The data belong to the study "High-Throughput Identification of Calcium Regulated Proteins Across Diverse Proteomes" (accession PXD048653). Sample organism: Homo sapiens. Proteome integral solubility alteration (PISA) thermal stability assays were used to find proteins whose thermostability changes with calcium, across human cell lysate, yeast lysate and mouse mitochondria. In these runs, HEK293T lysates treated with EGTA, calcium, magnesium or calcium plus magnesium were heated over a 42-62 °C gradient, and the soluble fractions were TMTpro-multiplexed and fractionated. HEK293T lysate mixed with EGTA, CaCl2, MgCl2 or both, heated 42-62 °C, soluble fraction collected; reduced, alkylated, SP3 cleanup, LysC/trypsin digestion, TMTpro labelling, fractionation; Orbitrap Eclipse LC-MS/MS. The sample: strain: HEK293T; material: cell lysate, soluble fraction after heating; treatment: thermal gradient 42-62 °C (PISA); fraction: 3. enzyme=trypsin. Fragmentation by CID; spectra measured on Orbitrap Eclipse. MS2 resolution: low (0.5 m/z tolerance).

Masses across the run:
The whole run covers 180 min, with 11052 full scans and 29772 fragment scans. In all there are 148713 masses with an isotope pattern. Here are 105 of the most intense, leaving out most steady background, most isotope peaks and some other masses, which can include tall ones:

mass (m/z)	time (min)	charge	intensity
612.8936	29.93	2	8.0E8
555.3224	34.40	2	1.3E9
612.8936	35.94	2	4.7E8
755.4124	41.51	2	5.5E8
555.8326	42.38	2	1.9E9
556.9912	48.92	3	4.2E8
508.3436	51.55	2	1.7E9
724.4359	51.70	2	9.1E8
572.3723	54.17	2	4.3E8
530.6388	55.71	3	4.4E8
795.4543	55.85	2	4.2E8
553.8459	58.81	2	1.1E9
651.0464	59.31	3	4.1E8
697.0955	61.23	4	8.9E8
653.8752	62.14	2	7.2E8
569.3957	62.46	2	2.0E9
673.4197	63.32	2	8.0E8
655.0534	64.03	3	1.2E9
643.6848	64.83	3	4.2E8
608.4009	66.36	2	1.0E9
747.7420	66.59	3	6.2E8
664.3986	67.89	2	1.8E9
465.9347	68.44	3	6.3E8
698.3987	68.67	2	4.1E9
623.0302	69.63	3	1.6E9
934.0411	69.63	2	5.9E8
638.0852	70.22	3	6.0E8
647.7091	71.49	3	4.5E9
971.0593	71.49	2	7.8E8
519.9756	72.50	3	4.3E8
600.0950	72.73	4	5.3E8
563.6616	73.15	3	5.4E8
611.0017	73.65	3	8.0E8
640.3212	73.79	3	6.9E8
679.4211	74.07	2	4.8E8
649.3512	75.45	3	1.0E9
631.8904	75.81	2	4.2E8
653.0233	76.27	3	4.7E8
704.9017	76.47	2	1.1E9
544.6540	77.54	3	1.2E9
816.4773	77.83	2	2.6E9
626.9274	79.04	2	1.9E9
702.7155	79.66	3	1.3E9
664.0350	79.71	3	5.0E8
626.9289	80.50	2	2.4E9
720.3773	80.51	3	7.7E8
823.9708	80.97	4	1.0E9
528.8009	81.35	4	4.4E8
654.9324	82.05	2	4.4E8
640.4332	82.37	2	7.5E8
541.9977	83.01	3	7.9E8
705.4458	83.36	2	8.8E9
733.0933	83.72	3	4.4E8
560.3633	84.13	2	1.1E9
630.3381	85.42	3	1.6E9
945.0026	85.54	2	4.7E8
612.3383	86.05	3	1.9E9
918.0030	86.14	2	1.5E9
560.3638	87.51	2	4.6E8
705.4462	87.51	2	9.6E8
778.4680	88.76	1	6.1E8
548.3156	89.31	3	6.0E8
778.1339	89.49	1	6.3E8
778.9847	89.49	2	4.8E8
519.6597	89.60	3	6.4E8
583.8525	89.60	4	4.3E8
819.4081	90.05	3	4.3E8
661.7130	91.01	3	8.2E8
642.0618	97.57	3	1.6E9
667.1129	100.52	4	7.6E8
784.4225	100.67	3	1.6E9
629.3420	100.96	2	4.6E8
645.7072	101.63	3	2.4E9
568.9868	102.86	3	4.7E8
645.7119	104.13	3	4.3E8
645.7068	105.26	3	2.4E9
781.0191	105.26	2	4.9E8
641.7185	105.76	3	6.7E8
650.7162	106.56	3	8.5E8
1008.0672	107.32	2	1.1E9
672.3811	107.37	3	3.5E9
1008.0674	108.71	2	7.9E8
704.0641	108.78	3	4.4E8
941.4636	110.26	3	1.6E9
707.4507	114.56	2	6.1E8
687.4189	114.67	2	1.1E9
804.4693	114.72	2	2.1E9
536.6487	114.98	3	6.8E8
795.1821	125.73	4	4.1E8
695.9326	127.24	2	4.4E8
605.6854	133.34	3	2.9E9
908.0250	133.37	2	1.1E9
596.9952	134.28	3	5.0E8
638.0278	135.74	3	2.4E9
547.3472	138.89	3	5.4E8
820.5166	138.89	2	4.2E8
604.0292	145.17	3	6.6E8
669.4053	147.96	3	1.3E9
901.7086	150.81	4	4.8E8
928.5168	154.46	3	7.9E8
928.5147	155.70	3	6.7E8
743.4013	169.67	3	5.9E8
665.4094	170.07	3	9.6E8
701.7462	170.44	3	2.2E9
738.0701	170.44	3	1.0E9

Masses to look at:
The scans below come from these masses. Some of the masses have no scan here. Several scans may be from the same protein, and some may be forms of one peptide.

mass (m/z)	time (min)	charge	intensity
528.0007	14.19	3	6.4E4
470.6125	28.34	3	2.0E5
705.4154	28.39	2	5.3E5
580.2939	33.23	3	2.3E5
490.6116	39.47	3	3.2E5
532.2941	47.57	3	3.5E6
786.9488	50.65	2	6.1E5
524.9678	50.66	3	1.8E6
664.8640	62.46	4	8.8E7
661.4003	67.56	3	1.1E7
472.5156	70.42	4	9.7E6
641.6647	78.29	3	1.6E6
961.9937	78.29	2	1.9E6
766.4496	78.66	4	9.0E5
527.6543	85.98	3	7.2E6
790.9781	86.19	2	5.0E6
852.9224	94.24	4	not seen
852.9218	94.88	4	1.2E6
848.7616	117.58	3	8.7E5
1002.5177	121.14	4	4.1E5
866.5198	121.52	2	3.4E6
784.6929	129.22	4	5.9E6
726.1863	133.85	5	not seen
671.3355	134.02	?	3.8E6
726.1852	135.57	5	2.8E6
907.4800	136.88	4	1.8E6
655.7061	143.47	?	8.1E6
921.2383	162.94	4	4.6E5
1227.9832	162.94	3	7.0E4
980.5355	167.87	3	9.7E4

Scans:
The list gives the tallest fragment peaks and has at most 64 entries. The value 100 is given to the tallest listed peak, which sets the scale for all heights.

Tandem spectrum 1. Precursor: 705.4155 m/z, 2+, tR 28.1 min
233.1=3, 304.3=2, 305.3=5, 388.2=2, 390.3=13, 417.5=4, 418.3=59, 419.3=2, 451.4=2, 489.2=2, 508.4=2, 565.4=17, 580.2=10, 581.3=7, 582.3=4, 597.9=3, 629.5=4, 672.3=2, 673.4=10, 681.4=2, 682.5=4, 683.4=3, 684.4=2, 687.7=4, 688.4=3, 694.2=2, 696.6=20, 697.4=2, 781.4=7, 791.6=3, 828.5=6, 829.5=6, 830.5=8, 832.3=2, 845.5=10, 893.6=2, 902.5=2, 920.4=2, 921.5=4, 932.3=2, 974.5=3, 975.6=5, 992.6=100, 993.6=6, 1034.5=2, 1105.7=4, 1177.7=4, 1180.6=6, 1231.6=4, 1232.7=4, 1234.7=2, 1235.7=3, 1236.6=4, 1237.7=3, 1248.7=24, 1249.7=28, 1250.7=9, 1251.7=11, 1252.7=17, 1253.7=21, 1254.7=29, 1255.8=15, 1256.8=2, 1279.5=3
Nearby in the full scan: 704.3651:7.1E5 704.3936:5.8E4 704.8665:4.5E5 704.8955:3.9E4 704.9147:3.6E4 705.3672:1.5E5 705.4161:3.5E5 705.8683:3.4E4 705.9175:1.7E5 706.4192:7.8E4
Sequence: (tmtpro)-LPNSEGGK(tmtpro) (99%)
Assigned peaks:
992.6 → y7
418.3 → b1
696.6 → precursor-H2O^2
565.4 → y3
390.3 → a1
845.5 → b5
781.4 → y5
828.5 → b5-NH3
993.6 → y7 13C
975.6 → y7-NH3
629.5 → b3
974.5 → y7-H2O
508.4 → y2
451.4 → y1
419.3 → b1 13C
902.5 → b6

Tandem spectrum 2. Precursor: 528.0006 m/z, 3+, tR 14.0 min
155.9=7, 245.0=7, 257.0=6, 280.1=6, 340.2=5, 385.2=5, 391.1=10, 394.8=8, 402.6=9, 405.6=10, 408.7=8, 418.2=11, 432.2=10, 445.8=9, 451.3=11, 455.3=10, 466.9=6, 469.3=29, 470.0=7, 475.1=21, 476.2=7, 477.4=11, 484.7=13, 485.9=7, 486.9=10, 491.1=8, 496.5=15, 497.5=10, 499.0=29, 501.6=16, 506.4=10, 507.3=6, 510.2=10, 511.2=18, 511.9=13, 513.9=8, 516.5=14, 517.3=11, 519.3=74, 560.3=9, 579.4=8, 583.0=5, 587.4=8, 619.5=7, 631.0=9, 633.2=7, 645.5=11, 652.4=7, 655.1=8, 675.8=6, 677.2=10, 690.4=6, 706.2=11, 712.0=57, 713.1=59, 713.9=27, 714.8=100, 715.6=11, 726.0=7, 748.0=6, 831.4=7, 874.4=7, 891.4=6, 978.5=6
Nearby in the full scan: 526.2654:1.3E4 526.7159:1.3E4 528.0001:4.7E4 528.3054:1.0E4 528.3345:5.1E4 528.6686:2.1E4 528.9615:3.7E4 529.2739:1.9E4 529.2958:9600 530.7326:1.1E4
Sequence: unidentified

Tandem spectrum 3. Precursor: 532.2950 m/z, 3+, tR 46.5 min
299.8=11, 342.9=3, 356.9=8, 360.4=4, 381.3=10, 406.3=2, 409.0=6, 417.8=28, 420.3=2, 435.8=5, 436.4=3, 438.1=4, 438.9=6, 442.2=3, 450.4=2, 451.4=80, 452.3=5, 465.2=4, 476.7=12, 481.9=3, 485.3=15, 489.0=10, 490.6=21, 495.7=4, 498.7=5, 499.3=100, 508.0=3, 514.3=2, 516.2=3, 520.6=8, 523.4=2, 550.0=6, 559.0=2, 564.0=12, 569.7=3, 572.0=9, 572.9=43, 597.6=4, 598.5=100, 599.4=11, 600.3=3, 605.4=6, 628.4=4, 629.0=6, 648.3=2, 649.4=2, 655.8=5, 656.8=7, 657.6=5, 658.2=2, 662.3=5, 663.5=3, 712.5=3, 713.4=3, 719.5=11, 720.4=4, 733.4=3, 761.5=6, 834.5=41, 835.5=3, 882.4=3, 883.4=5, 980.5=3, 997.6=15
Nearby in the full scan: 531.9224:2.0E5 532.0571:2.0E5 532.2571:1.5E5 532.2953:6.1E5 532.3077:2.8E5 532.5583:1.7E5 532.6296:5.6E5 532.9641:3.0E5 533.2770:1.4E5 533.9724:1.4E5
Sequence: (tmtpro)-TQANDYFK(tmtpro) (99%)
Assigned peaks:
499.3 → b6^2
598.5 → y2
451.4 → y1
572.9 → b7^2
834.5 → b5
417.8 → b5^2
997.6 → b6
564.0 → b7-H2O^2
299.8 → y2^2
599.4 → y2 13C
719.5 → b4
381.3 → y3^2
605.4 → b3
761.5 → y3
438.9 → y4^2
452.3 → y1 13C
720.4 → b4 13C
835.5 → b5 13C
406.3 → b1

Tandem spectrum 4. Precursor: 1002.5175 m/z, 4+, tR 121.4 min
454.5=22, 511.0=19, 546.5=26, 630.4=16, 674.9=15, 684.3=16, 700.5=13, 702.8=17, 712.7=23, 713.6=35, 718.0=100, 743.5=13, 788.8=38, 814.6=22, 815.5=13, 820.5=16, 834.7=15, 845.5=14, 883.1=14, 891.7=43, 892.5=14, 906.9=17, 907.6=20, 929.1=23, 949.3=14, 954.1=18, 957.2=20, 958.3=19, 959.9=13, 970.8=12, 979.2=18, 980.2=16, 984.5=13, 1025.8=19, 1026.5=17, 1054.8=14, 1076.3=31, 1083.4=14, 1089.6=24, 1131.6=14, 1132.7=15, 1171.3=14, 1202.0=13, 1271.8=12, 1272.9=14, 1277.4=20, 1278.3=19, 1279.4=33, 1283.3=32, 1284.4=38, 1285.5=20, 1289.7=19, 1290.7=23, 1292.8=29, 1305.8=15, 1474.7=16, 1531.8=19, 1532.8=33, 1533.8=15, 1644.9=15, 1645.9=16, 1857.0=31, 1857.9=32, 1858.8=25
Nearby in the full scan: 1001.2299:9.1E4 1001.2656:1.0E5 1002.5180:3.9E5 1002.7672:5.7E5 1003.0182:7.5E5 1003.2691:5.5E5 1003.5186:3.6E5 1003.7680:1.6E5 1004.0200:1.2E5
Sequence: (tmtpro)-K(tmtpro)AVLASMDNENMHTPDIGGQGTTSEAIQDVIR (99%)
Assigned peaks:
891.7 → b11^2
788.8 → b16^3
1532.8 → b24^2
1283.3 → y24-H2O^2
1857.9 → y18 13C
1076.3 → b14^2
1857.0 → y18
546.5 → b5^2
929.1 → y18^2
814.6 → y7
454.5 → b3^2
957.2 → b12^2
907.6 → b3
1531.8 → y15
511.0 → b4^2
1025.8 → b13^2
1289.7 → y12
1474.7 → y14
630.4 → y5
1645.9 → y16 13C
1644.9 → y16
834.7 → b10^2
1131.6 → y10
815.5 → y7 13C
743.5 → y6
959.9 → b22^3
970.8 → y19-H2O^2

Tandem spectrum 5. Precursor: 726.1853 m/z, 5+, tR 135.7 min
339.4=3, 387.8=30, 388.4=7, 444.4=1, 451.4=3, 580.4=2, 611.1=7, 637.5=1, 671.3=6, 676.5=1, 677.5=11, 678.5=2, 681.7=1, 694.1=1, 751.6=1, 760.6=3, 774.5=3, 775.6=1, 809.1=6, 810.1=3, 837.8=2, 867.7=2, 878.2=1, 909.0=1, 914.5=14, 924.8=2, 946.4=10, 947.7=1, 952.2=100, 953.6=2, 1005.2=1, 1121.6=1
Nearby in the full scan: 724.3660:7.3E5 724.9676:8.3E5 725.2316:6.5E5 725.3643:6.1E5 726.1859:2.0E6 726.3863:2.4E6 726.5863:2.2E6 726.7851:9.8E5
Sequence: (tmtpro)-GRPITMFIPSDVDNYDDIRTELPPEK(tmtpro) (99%)
Assigned peaks:
952.2 → b22^3
387.8 → y4^2
914.5 → b21^3
677.5 → y3
611.1 → b8^2
809.1 → y11^2
774.5 → y4
760.6 → b11^2
339.4 → y3^2
451.4 → y1
924.8 → b14^2
580.4 → y2
867.7 → b13^2
678.5 → y3 13C
775.6 → y4 13C

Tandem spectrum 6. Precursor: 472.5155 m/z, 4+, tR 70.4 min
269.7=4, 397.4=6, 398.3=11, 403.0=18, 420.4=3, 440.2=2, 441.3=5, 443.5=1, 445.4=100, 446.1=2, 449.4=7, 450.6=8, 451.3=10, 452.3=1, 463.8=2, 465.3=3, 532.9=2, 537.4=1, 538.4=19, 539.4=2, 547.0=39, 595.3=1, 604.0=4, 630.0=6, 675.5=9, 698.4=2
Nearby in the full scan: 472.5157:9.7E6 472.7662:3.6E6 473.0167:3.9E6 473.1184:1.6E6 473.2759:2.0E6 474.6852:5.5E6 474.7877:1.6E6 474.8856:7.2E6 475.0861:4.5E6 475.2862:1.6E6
Sequence: (tmtpro)-VHLFQYPC(cam)SK(tmtpro) (99%)
Assigned peaks:
547.0 → b6^2
538.4 → y2
398.3 → y4^2
451.3 → y1
675.5 → b8^2
269.7 → y2^2
465.3 → b5^2
539.4 → y2 13C
452.3 → y1 13C

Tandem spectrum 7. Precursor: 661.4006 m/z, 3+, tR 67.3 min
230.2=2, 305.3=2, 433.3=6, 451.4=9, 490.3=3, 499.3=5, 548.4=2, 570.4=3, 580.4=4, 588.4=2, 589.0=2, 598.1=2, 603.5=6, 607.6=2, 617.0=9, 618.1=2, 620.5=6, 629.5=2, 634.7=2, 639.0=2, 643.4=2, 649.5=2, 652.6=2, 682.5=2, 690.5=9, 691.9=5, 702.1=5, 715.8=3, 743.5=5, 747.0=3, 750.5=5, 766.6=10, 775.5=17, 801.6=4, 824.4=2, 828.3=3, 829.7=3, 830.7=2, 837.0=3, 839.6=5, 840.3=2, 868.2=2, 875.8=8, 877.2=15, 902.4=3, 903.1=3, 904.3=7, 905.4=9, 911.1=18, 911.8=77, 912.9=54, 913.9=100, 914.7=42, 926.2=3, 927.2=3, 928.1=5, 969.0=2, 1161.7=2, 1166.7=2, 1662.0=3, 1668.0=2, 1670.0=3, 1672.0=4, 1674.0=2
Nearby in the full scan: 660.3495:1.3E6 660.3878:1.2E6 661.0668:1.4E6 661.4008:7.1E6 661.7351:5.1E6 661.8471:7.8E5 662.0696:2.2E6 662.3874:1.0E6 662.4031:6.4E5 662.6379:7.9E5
Sequence: (tmtpro)-QGIFGK(tmtpro)YEK(tmtpro) (90%)
Assigned peaks:
775.5 → y8^2
766.6 → b8^2 or y8-H2O^2
617.0 → y5^2
690.5 → y6^2
451.4 → y1
620.5 → b6^2
603.5 → b3
702.1 → b7^2
743.5 → y3
750.5 → b4
580.4 → y2
747.0 → y7^2
490.3 → b2
588.4 → y4^2

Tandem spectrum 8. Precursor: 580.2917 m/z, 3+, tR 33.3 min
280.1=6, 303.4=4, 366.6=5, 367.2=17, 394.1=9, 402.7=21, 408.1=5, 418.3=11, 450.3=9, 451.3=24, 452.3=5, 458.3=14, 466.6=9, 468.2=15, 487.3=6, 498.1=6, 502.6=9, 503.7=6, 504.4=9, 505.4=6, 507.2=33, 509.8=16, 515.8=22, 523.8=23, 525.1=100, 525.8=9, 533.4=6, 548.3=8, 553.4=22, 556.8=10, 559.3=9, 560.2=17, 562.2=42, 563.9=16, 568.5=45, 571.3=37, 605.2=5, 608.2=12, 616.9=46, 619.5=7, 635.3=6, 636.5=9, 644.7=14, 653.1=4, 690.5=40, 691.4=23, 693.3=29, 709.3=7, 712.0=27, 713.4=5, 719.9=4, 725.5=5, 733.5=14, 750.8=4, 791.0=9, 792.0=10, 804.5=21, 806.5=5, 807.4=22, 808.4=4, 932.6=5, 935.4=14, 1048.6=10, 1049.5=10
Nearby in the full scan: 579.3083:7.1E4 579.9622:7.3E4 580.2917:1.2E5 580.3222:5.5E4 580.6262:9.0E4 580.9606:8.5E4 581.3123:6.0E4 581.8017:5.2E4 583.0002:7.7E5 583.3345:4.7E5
Sequence: (tmtpro)-LSNNAQNWGM(ox)QR (99%)
Assigned peaks:
616.9 → b8^2
507.2 → y4
693.3 → y5
523.8 → b7^2
807.4 → y6
804.5 → b5
468.2 → y7^2
935.4 → y7
733.5 → b4
418.3 → b1
466.6 → b6^2
636.5 → b9-H2O^2
450.3 → y3
619.5 → b3
487.3 → b2-H2O
932.6 → b6
808.4 → y6 13C

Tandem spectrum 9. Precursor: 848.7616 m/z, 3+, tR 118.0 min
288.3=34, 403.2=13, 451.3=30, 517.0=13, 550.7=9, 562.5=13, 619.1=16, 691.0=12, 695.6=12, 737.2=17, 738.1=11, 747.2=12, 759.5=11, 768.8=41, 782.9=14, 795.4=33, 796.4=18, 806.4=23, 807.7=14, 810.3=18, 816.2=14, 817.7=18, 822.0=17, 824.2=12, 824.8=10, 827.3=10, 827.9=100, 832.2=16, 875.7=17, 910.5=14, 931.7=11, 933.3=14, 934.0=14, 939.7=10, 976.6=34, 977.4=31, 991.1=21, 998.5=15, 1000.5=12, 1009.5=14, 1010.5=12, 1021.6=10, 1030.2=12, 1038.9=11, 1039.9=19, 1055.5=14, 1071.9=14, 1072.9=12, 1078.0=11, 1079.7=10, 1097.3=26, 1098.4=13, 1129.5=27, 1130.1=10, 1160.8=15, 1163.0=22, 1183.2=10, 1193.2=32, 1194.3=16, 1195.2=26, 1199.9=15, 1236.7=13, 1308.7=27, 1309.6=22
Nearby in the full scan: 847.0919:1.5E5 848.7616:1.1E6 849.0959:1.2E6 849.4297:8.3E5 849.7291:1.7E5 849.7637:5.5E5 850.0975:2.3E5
Sequence: (tmtpro)-GRPITM(ox)FIPSDVDNYDDIR (90%)
Assigned peaks:
768.8 → b11^2
976.6 → b6
288.3 → y2
795.4 → y6
1129.5 → b17^2
1308.7 → y11
1309.6 → y11 13C
796.4 → y6 13C
875.7 → b13^2
619.1 → b8^2
1071.9 → b16^2
910.5 → y7
1009.5 → y8
403.2 → y3
562.5 → b7^2
1236.7 → b8

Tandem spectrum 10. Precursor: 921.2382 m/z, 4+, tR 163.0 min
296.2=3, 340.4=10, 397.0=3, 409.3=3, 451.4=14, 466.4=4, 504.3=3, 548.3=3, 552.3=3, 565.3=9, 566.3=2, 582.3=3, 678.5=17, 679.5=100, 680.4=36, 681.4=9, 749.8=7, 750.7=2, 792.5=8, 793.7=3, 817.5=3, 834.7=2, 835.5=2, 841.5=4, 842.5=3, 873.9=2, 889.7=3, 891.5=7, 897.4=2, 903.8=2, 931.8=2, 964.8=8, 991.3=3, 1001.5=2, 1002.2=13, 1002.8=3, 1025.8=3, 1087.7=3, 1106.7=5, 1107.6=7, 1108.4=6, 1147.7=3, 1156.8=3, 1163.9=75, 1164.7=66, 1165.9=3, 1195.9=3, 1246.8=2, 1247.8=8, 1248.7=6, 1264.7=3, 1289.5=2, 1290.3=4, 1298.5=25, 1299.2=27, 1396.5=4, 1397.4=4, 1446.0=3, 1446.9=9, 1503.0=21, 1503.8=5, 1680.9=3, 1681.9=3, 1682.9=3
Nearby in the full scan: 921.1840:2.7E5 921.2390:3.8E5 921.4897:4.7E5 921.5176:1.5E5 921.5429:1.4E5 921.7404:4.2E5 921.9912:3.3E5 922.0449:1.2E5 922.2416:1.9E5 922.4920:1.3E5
Sequence: (tmtpro)-AQPFGFIDSDTDAEEERIPATPVVIPMK(tmtpro) (90%)
Assigned peaks:
679.5 → y3
1163.9 → b18^2
680.4 → y3 13C
1298.5 → b21^2
451.4 → y1
340.4 → y3^2
565.3 → y2-NH3
1247.8 → b20^2
792.5 → y4
891.5 → y5
1396.5 → b23^2
793.7 → y4 13C
397.0 → y4^2
1087.7 → y7
1446.0 → b24^2
582.3 → y2
504.3 → b2
566.3 → y2-NH3 13C

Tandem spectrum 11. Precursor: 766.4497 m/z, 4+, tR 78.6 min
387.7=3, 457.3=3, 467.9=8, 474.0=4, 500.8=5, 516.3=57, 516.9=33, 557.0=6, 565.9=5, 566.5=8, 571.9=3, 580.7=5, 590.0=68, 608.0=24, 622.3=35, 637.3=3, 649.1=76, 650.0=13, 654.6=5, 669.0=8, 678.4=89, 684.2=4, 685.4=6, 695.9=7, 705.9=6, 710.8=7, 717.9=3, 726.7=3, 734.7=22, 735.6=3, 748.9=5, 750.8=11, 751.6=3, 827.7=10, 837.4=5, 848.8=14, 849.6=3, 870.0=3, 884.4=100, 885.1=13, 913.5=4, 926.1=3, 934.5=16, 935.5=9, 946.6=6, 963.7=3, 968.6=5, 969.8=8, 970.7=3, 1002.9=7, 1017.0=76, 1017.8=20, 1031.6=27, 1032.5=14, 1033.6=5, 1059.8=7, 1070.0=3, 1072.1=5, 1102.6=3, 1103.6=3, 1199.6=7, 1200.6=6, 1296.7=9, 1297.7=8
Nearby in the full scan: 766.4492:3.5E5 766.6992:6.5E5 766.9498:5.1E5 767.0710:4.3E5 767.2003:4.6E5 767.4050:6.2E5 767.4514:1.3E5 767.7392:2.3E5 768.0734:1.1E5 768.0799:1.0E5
Sequence: (tmtpro)-RIPVLSPK(tmtpro)PVAPPAPPSSSQLC(cam)R (99%)
Assigned peaks:
884.4 → b11^2
678.4 → b14^3
1017.0 → b14^2
649.1 → y12^2
590.0 → b11^3
516.3 → y9^2
622.3 → b12^3
1031.6 → y9
934.5 → y8
848.8 → b10^2
1032.5 → y9 13C
750.8 → b8^2
935.5 → y8 13C
1296.7 → y12
1297.7 → y12 13C
1199.6 → y11
1200.6 → y11 13C
837.4 → y7
1102.6 → y10

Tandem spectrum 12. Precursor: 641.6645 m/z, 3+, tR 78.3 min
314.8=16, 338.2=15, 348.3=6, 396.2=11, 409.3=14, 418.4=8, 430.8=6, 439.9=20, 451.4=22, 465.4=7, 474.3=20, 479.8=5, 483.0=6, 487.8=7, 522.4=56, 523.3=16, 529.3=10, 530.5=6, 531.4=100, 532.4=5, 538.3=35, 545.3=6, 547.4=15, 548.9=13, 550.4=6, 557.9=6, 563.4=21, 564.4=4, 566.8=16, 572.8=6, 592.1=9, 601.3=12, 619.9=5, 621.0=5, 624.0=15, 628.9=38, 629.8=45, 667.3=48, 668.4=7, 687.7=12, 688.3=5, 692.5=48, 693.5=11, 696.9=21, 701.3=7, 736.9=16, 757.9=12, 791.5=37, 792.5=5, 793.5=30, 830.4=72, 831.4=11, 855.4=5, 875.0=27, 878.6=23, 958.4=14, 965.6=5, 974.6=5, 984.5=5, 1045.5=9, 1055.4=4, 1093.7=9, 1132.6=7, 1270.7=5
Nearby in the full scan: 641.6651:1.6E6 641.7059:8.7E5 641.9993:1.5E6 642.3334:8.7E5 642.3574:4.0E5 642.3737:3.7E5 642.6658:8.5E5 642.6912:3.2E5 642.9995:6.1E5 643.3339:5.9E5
Sequence: (tmtpro)-IIPYSSQYEEAYR (99%)
Assigned peaks:
531.4 → b2
830.4 → y6
667.3 → y5
628.9 → b8^2
791.5 → b4
538.3 → y4
793.5 → b11^2
875.0 → b12^2
878.6 → b5
696.9 → y11^2
474.3 → b6-H2O^2
439.9 → b5^2
314.8 → b3^2
566.8 → y9^2
338.2 → y2
547.4 → b7^2
958.4 → y7
409.3 → y3
757.9 → b10^2
831.4 → y6 13C
1093.7 → b7
1045.5 → y8
418.4 → b1
1132.6 → y9
668.4 → y5 13C
557.9 → y9-H2O^2
479.8 → y7^2
965.6 → b6
619.9 → b8-H2O^2
792.5 → b4 13C
532.4 → b2 13C

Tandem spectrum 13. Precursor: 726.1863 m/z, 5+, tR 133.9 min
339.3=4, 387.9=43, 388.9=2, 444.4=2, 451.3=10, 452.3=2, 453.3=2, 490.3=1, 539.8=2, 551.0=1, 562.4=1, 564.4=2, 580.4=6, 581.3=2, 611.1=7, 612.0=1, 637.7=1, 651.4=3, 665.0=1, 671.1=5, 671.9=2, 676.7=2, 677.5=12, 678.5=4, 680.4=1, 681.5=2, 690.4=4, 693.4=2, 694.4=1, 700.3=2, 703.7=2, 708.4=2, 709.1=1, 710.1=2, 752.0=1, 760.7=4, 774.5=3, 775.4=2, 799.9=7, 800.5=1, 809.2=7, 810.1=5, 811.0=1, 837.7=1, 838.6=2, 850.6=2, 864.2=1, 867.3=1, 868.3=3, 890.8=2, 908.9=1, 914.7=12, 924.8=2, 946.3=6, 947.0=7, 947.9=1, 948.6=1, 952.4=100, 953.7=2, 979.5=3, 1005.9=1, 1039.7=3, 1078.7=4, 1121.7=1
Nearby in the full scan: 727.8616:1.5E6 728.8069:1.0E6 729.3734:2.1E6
The same precursor as scan 5, but 2 min earlier. Recurring here: scan 5's y1, y2, y3, y3^2, y4, y4^2 and y11^2.
Sequence: (tmtpro)-GRPITMFIPSDVDNYDDIRTELPPEK(tmtpro) (99%)
Assigned peaks:
387.9 → y4^2
677.5 → y3
451.3 → y1
809.2 → y11^2
580.4 → y2
339.3 → y3^2
678.5 → y3 13C
774.5 → y4
444.4 → y5^2
581.3 → y2 13C
452.3 → y1 13C

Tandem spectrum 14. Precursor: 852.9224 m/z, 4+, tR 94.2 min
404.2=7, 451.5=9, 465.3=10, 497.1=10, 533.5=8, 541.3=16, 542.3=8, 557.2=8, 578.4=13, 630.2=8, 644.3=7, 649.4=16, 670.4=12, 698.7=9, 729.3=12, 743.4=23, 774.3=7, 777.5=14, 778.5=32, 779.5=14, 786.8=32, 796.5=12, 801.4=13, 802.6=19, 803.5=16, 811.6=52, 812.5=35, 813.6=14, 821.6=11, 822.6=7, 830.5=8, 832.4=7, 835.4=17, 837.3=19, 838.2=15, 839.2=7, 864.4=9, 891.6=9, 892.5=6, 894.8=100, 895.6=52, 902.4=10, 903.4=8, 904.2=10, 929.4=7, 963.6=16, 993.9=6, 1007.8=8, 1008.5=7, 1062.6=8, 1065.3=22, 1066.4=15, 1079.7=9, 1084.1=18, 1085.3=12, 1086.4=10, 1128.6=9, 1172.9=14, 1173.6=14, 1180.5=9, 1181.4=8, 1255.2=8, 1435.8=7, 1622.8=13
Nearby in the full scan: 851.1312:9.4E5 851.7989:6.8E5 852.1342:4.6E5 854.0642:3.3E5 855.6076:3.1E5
Sequence: (tmtpro)-C(cam)LAEITFK(tmtpro)TDPENTDYTMEHGATR (99%)
Assigned peaks:
894.8 → b10^2
811.6 → y14^2
778.5 → b4
786.8 → b8^2
802.6 → y14-H2O^2
837.3 → b9^2
541.3 → y5
649.4 → b3
779.5 → b4 13C
1172.9 → b15^2
578.4 → b2
801.4 → y7
670.4 → y6
465.3 → b1
902.4 → y8
1180.5 → y10
698.7 → y12^2
891.6 → b5
533.5 → y9^2
1181.4 → y10 13C
1007.8 → b12^2
404.2 → y4

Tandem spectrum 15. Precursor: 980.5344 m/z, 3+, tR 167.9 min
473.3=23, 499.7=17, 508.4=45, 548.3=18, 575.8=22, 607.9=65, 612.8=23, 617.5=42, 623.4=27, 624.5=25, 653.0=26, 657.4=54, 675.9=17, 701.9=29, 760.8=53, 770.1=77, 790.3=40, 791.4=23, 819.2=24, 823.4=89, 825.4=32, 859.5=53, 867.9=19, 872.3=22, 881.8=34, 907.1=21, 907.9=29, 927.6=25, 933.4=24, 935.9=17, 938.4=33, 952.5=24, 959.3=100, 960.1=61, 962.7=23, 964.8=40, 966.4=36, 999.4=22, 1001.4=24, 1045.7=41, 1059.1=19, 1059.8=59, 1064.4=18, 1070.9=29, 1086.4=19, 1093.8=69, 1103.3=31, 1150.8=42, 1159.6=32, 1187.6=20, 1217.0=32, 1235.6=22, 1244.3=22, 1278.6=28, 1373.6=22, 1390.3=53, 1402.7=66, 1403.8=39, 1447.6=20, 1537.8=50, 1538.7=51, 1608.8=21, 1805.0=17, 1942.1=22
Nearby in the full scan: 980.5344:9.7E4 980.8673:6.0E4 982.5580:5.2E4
Sequence: (tmtpro)-IQIMHAFSVAPFDQNLSIDGK(tmtpro) (90%)
Assigned peaks:
823.4 → y5
1402.7 → b10
1538.7 → y11 13C
1537.8 → y11
508.4 → y2
790.3 → b4
1403.8 → b10 13C
881.8 → b13^2
1217.0 → b19^2
1159.6 → b18^2
701.9 → b10^2
623.4 → y3
927.6 → b5
962.7 → y15-H2O^2
791.4 → b4 13C
1942.1 → y15
1608.8 → y12
1059.1 → b16^2
499.7 → b6^2

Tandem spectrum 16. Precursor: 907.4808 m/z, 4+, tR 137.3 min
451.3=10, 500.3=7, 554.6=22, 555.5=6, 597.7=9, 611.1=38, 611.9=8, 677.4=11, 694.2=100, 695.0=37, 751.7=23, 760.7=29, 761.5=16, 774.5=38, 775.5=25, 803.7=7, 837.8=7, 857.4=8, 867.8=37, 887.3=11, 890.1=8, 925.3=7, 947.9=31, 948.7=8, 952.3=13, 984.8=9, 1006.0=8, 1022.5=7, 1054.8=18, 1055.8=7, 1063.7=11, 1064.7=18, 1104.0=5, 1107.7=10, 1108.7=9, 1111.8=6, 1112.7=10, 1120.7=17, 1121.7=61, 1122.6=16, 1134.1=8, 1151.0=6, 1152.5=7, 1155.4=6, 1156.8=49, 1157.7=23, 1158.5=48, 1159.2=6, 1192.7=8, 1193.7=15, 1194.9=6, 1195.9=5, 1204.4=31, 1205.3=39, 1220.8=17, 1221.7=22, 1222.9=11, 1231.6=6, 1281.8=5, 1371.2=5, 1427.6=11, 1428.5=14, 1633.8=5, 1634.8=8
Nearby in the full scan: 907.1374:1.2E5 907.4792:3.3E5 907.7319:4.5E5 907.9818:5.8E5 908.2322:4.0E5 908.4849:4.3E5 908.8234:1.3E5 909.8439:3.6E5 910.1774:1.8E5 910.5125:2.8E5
The same neutral mass as scan 13, at another charge, but 3 min later. Shared peaks include scan 13's y1, y3 and y4.
Sequence: (tmtpro)-GRPITMFIPSDVDNYDDIRTELPPEK(tmtpro) (99%)
Assigned peaks:
694.2 → y9^2
611.1 → b8^2
774.5 → y4
867.8 → b13^2
947.9 → y13^2
1204.4 → y18^2
760.7 → b11^2
775.5 → y4 13C
751.7 → y10^2 or b11-H2O^2
554.6 → b7^2
1054.8 → y15^2 or b16-H2O^2
1220.8 → b8
1427.6 → b22^2
1063.7 → b16^2
677.4 → y3
1107.7 → b7
451.3 → y1
1108.7 → b7 13C
1006.0 → b15^2
1192.7 → a8
500.3 → b2-H2O
1155.4 → y17^2
1633.8 → y25^2

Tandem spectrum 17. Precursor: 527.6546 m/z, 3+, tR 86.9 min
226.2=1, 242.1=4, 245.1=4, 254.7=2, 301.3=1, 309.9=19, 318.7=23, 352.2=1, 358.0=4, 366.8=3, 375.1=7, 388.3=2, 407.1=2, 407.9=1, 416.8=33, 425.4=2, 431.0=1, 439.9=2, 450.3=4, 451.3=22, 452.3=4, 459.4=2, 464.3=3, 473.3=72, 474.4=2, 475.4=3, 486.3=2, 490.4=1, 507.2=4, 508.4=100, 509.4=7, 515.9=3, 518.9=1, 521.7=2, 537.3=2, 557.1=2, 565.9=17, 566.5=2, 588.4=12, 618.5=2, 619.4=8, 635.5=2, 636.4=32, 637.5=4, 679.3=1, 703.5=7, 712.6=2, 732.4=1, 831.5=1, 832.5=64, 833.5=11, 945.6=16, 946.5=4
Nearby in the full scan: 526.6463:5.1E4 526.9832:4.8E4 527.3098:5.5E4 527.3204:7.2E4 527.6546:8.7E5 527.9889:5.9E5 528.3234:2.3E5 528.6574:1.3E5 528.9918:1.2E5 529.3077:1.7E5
Sequence: (tmtpro)-GIIDELQGK(tmtpro) (99%)
Assigned peaks:
508.4 → y2
473.3 → b6^2
832.5 → b5
416.8 → b5^2
636.4 → y3
318.7 → y3^2
451.3 → y1
565.9 → b8^2
945.6 → b6
588.4 → b3
833.5 → b5 13C
619.4 → y3-NH3
509.4 → y2 13C
703.5 → b4
637.5 → y3 13C
946.5 → b6 13C
452.3 → y1 13C
464.3 → b6-H2O^2
475.4 → b2
537.3 → b7^2
618.5 → y3-H2O

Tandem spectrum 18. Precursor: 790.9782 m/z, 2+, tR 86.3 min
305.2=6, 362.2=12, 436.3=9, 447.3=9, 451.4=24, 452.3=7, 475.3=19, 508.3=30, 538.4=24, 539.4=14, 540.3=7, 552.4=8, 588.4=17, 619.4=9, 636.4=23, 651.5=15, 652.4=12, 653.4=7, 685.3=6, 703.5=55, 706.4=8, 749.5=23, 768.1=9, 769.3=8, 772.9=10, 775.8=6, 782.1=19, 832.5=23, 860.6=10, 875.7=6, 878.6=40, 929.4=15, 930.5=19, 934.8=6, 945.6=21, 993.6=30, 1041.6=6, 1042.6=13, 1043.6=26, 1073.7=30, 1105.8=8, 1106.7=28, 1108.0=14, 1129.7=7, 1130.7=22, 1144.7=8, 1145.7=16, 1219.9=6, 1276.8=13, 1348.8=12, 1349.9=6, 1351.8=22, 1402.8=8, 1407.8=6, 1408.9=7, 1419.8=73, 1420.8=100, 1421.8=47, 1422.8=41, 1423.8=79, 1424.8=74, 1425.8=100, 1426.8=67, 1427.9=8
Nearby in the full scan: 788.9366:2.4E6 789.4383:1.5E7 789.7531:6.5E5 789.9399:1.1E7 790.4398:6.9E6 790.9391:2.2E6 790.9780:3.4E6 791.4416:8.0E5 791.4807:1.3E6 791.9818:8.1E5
The same neutral mass as scan 17, at another charge. The peaks in common include scan 17's b2, b3, b4, b5, b6, y1, y2 and y3.
Sequence: (tmtpro)-GIIDELQGK(tmtpro) (99%)
Assigned peaks:
703.5 → b4
878.6 → y5
1073.7 → b7
508.3 → y2
993.6 → y6
1106.7 → y7
451.4 → y1
832.5 → b5
636.4 → y3
749.5 → y4
1130.7 → b8
945.6 → b6
782.1 → precursor-H2O^2
475.3 → b2
588.4 → b3
362.2 → b1
860.6 → y5-H2O
447.3 → a2
619.4 → y3-NH3
452.3 → y1 13C
1219.9 → y8
685.3 → b4-H2O

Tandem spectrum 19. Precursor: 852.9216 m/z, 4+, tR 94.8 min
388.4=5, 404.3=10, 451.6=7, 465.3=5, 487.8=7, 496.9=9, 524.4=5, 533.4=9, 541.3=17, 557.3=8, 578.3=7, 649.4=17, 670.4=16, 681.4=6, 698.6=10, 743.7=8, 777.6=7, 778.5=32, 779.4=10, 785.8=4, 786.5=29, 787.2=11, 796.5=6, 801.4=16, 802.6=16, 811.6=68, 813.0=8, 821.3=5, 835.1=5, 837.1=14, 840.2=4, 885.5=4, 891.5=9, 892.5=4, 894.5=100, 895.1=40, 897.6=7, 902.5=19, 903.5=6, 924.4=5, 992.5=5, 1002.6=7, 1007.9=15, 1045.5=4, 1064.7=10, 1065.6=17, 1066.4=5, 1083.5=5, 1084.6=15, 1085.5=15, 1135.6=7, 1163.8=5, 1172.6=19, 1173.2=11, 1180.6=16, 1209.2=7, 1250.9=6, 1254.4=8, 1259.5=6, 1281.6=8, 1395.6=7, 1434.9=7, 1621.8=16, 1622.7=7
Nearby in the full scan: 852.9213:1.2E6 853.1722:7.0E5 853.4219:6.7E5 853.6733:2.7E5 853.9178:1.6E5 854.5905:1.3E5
The same precursor as scan 14. The peaks in common include that scan's y5, y6, y7, y8, y9^2, y10, y12^2 and y14^2.
Sequence: (tmtpro)-C(cam)LAEITFK(tmtpro)TDPENTDYTMEHGATR (99%)
Assigned peaks:
894.5 → b10^2
811.6 → y14^2
778.5 → b4
786.5 → b8^2
902.5 → y8
1172.6 → b15^2
1065.6 → y9
541.3 → y5
649.4 → b3
802.6 → y14-H2O^2
1180.6 → y10
801.4 → y7
670.4 → y6
1621.8 → y14
1007.9 → b12^2
837.1 → b9^2
698.6 → y12^2
1064.7 → b13^2
404.3 → y4
779.4 → b4 13C
496.9 → b6^2
891.5 → b5
533.4 → y9^2
1254.4 → b16^2
1281.6 → y11
1622.7 → y14 13C
578.3 → b2
1135.6 → y17^2
1209.2 → y18^2
1395.6 → y12
1434.9 → b19^2
903.5 → y8 13C
1259.5 → y19^2
1163.8 → b15-H2O^2
465.3 → b1
992.5 → b6
1066.4 → y9 13C
885.5 → y8-NH3
892.5 → b5 13C

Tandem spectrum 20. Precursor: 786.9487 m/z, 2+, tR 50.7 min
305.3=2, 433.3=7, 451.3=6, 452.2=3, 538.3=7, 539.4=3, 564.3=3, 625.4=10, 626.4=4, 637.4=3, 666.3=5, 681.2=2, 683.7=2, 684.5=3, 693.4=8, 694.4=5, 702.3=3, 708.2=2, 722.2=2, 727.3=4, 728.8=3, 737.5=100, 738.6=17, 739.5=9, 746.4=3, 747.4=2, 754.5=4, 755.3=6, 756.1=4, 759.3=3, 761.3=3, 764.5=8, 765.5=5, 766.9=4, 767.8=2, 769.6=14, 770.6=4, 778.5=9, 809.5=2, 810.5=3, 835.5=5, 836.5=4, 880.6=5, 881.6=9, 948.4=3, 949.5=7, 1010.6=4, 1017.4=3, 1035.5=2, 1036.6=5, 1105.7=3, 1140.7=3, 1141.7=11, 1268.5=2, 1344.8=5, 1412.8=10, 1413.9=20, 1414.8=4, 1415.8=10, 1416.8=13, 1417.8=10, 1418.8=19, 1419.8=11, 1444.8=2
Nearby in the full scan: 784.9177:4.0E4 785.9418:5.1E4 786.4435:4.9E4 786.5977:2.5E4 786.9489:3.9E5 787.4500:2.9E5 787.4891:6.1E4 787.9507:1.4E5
Sequence: (tmtpro)-QMEAALSSK(tmtpro) (99%)
Assigned peaks:
625.4 → y3
693.4 → b3
764.5 → b4
538.3 → y2
451.3 → y1
880.6 → y6
835.5 → b5
626.4 → y3 13C
1017.4 → b7-H2O
539.4 → y2 13C
746.4 → b4-H2O
1140.7 → y8
948.4 → b6
1105.7 → b8-NH3
564.3 → b2
809.5 → y5
1035.5 → b7

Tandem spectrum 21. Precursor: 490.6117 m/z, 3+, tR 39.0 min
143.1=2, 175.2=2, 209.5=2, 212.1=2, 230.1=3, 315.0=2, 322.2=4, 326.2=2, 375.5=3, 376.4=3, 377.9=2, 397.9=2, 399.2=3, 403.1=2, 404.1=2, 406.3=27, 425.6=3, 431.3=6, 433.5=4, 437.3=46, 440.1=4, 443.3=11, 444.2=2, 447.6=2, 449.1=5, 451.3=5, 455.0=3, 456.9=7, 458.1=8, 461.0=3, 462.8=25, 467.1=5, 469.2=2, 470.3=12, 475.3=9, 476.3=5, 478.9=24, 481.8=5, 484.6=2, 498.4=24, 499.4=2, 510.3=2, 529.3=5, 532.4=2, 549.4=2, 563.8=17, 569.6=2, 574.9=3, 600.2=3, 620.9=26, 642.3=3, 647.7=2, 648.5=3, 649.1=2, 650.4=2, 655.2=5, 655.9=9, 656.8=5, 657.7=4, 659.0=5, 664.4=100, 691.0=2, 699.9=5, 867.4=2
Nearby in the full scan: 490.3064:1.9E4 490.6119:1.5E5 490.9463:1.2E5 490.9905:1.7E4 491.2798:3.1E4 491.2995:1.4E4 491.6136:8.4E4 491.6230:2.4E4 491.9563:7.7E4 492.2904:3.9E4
Sequence: AASNMALGK(tmtpro)FR (99%)
Assigned peaks:
664.4 → y9^2
437.3 → y9-H2O^3
406.3 → y4^2
620.9 → y8^2
462.8 → y5^2
498.4 → y6^2
563.8 → y7^2
443.3 → y9^3
475.3 → b5
699.9 → y10^2
322.2 → y2
574.9 → b9^2
648.5 → b10^2
230.1 → b3

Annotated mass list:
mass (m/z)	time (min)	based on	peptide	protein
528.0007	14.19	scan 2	unknown	-
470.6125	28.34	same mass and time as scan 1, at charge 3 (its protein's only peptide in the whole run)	(tmtpro)-LPNSEGGK(tmtpro)	NOPCHAP1 (rests on one peptide)
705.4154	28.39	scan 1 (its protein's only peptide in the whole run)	(tmtpro)-LPNSEGGK(tmtpro)	NOPCHAP1 (rests on one peptide)
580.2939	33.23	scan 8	(tmtpro)-LSNNAQNWGM(ox)QR	PAPSS1
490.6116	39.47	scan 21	AASNMALGK(tmtpro)FR	PPP5C
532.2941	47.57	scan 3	(tmtpro)-TQANDYFK(tmtpro)	PPP5C
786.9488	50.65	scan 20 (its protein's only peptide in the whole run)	(tmtpro)-QMEAALSSK(tmtpro)	MSRA (rests on one peptide)
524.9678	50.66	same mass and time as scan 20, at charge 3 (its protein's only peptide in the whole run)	(tmtpro)-QMEAALSSK(tmtpro)	MSRA (rests on one peptide)
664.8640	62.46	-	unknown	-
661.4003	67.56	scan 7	(tmtpro)-QGIFGK(tmtpro)YEK(tmtpro)	EML4
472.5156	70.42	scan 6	(tmtpro)-VHLFQYPC(cam)SK(tmtpro)	EML4
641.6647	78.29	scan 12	(tmtpro)-IIPYSSQYEEAYR	FLCN
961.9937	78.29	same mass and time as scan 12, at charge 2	(tmtpro)-IIPYSSQYEEAYR	FLCN
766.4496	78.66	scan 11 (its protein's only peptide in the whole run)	(tmtpro)-RIPVLSPK(tmtpro)PVAPPAPPSSSQLC(cam)R	ZC3H14 (or a close relative) (rests on one peptide)
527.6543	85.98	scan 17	(tmtpro)-GIIDELQGK(tmtpro)	FLCN
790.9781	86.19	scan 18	(tmtpro)-GIIDELQGK(tmtpro)	FLCN
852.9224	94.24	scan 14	(tmtpro)-C(cam)LAEITFK(tmtpro)TDPENTDYTMEHGATR	YJU2
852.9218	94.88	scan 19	(tmtpro)-C(cam)LAEITFK(tmtpro)TDPENTDYTMEHGATR	YJU2
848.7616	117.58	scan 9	(tmtpro)-GRPITM(ox)FIPSDVDNYDDIR	EML4
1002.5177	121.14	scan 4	(tmtpro)-K(tmtpro)AVLASMDNENMHTPDIGGQGTTSEAIQDVIR	IDH3G
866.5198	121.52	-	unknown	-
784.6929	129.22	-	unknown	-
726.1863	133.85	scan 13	(tmtpro)-GRPITMFIPSDVDNYDDIRTELPPEK(tmtpro)	EML4
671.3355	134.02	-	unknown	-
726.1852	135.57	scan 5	(tmtpro)-GRPITMFIPSDVDNYDDIRTELPPEK(tmtpro)	EML4
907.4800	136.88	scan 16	(tmtpro)-GRPITMFIPSDVDNYDDIRTELPPEK(tmtpro)	EML4
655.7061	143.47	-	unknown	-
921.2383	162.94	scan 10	(tmtpro)-AQPFGFIDSDTDAEEERIPATPVVIPMK(tmtpro)	MDC1
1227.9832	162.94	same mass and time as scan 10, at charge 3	(tmtpro)-AQPFGFIDSDTDAEEERIPATPVVIPMK(tmtpro)	MDC1
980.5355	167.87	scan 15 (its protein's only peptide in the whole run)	(tmtpro)-IQIMHAFSVAPFDQNLSIDGK(tmtpro)	USP48 (rests on one peptide)

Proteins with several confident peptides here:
- Scans 3 and 21: 2 peptides of Serine/threonine-protein phosphatase 5 (PPP5C, P53041). These scans cover residues 33-40 and 103-113 of its 499 residues.
- Scans 5, 6, 7, 9, 13 and 16: 4 peptides of Echinoderm microtubule-associated protein-like 4 (EML4, Q9HC35). These scans cover residues 233-258, 447-455 and 813-822 of its 981 residues.
- Scans 12, 17 and 18: 2 peptides of Folliculin (FLCN, Q8NFG4). These scans cover residues 195-203 and 402-414 of its 579 residues.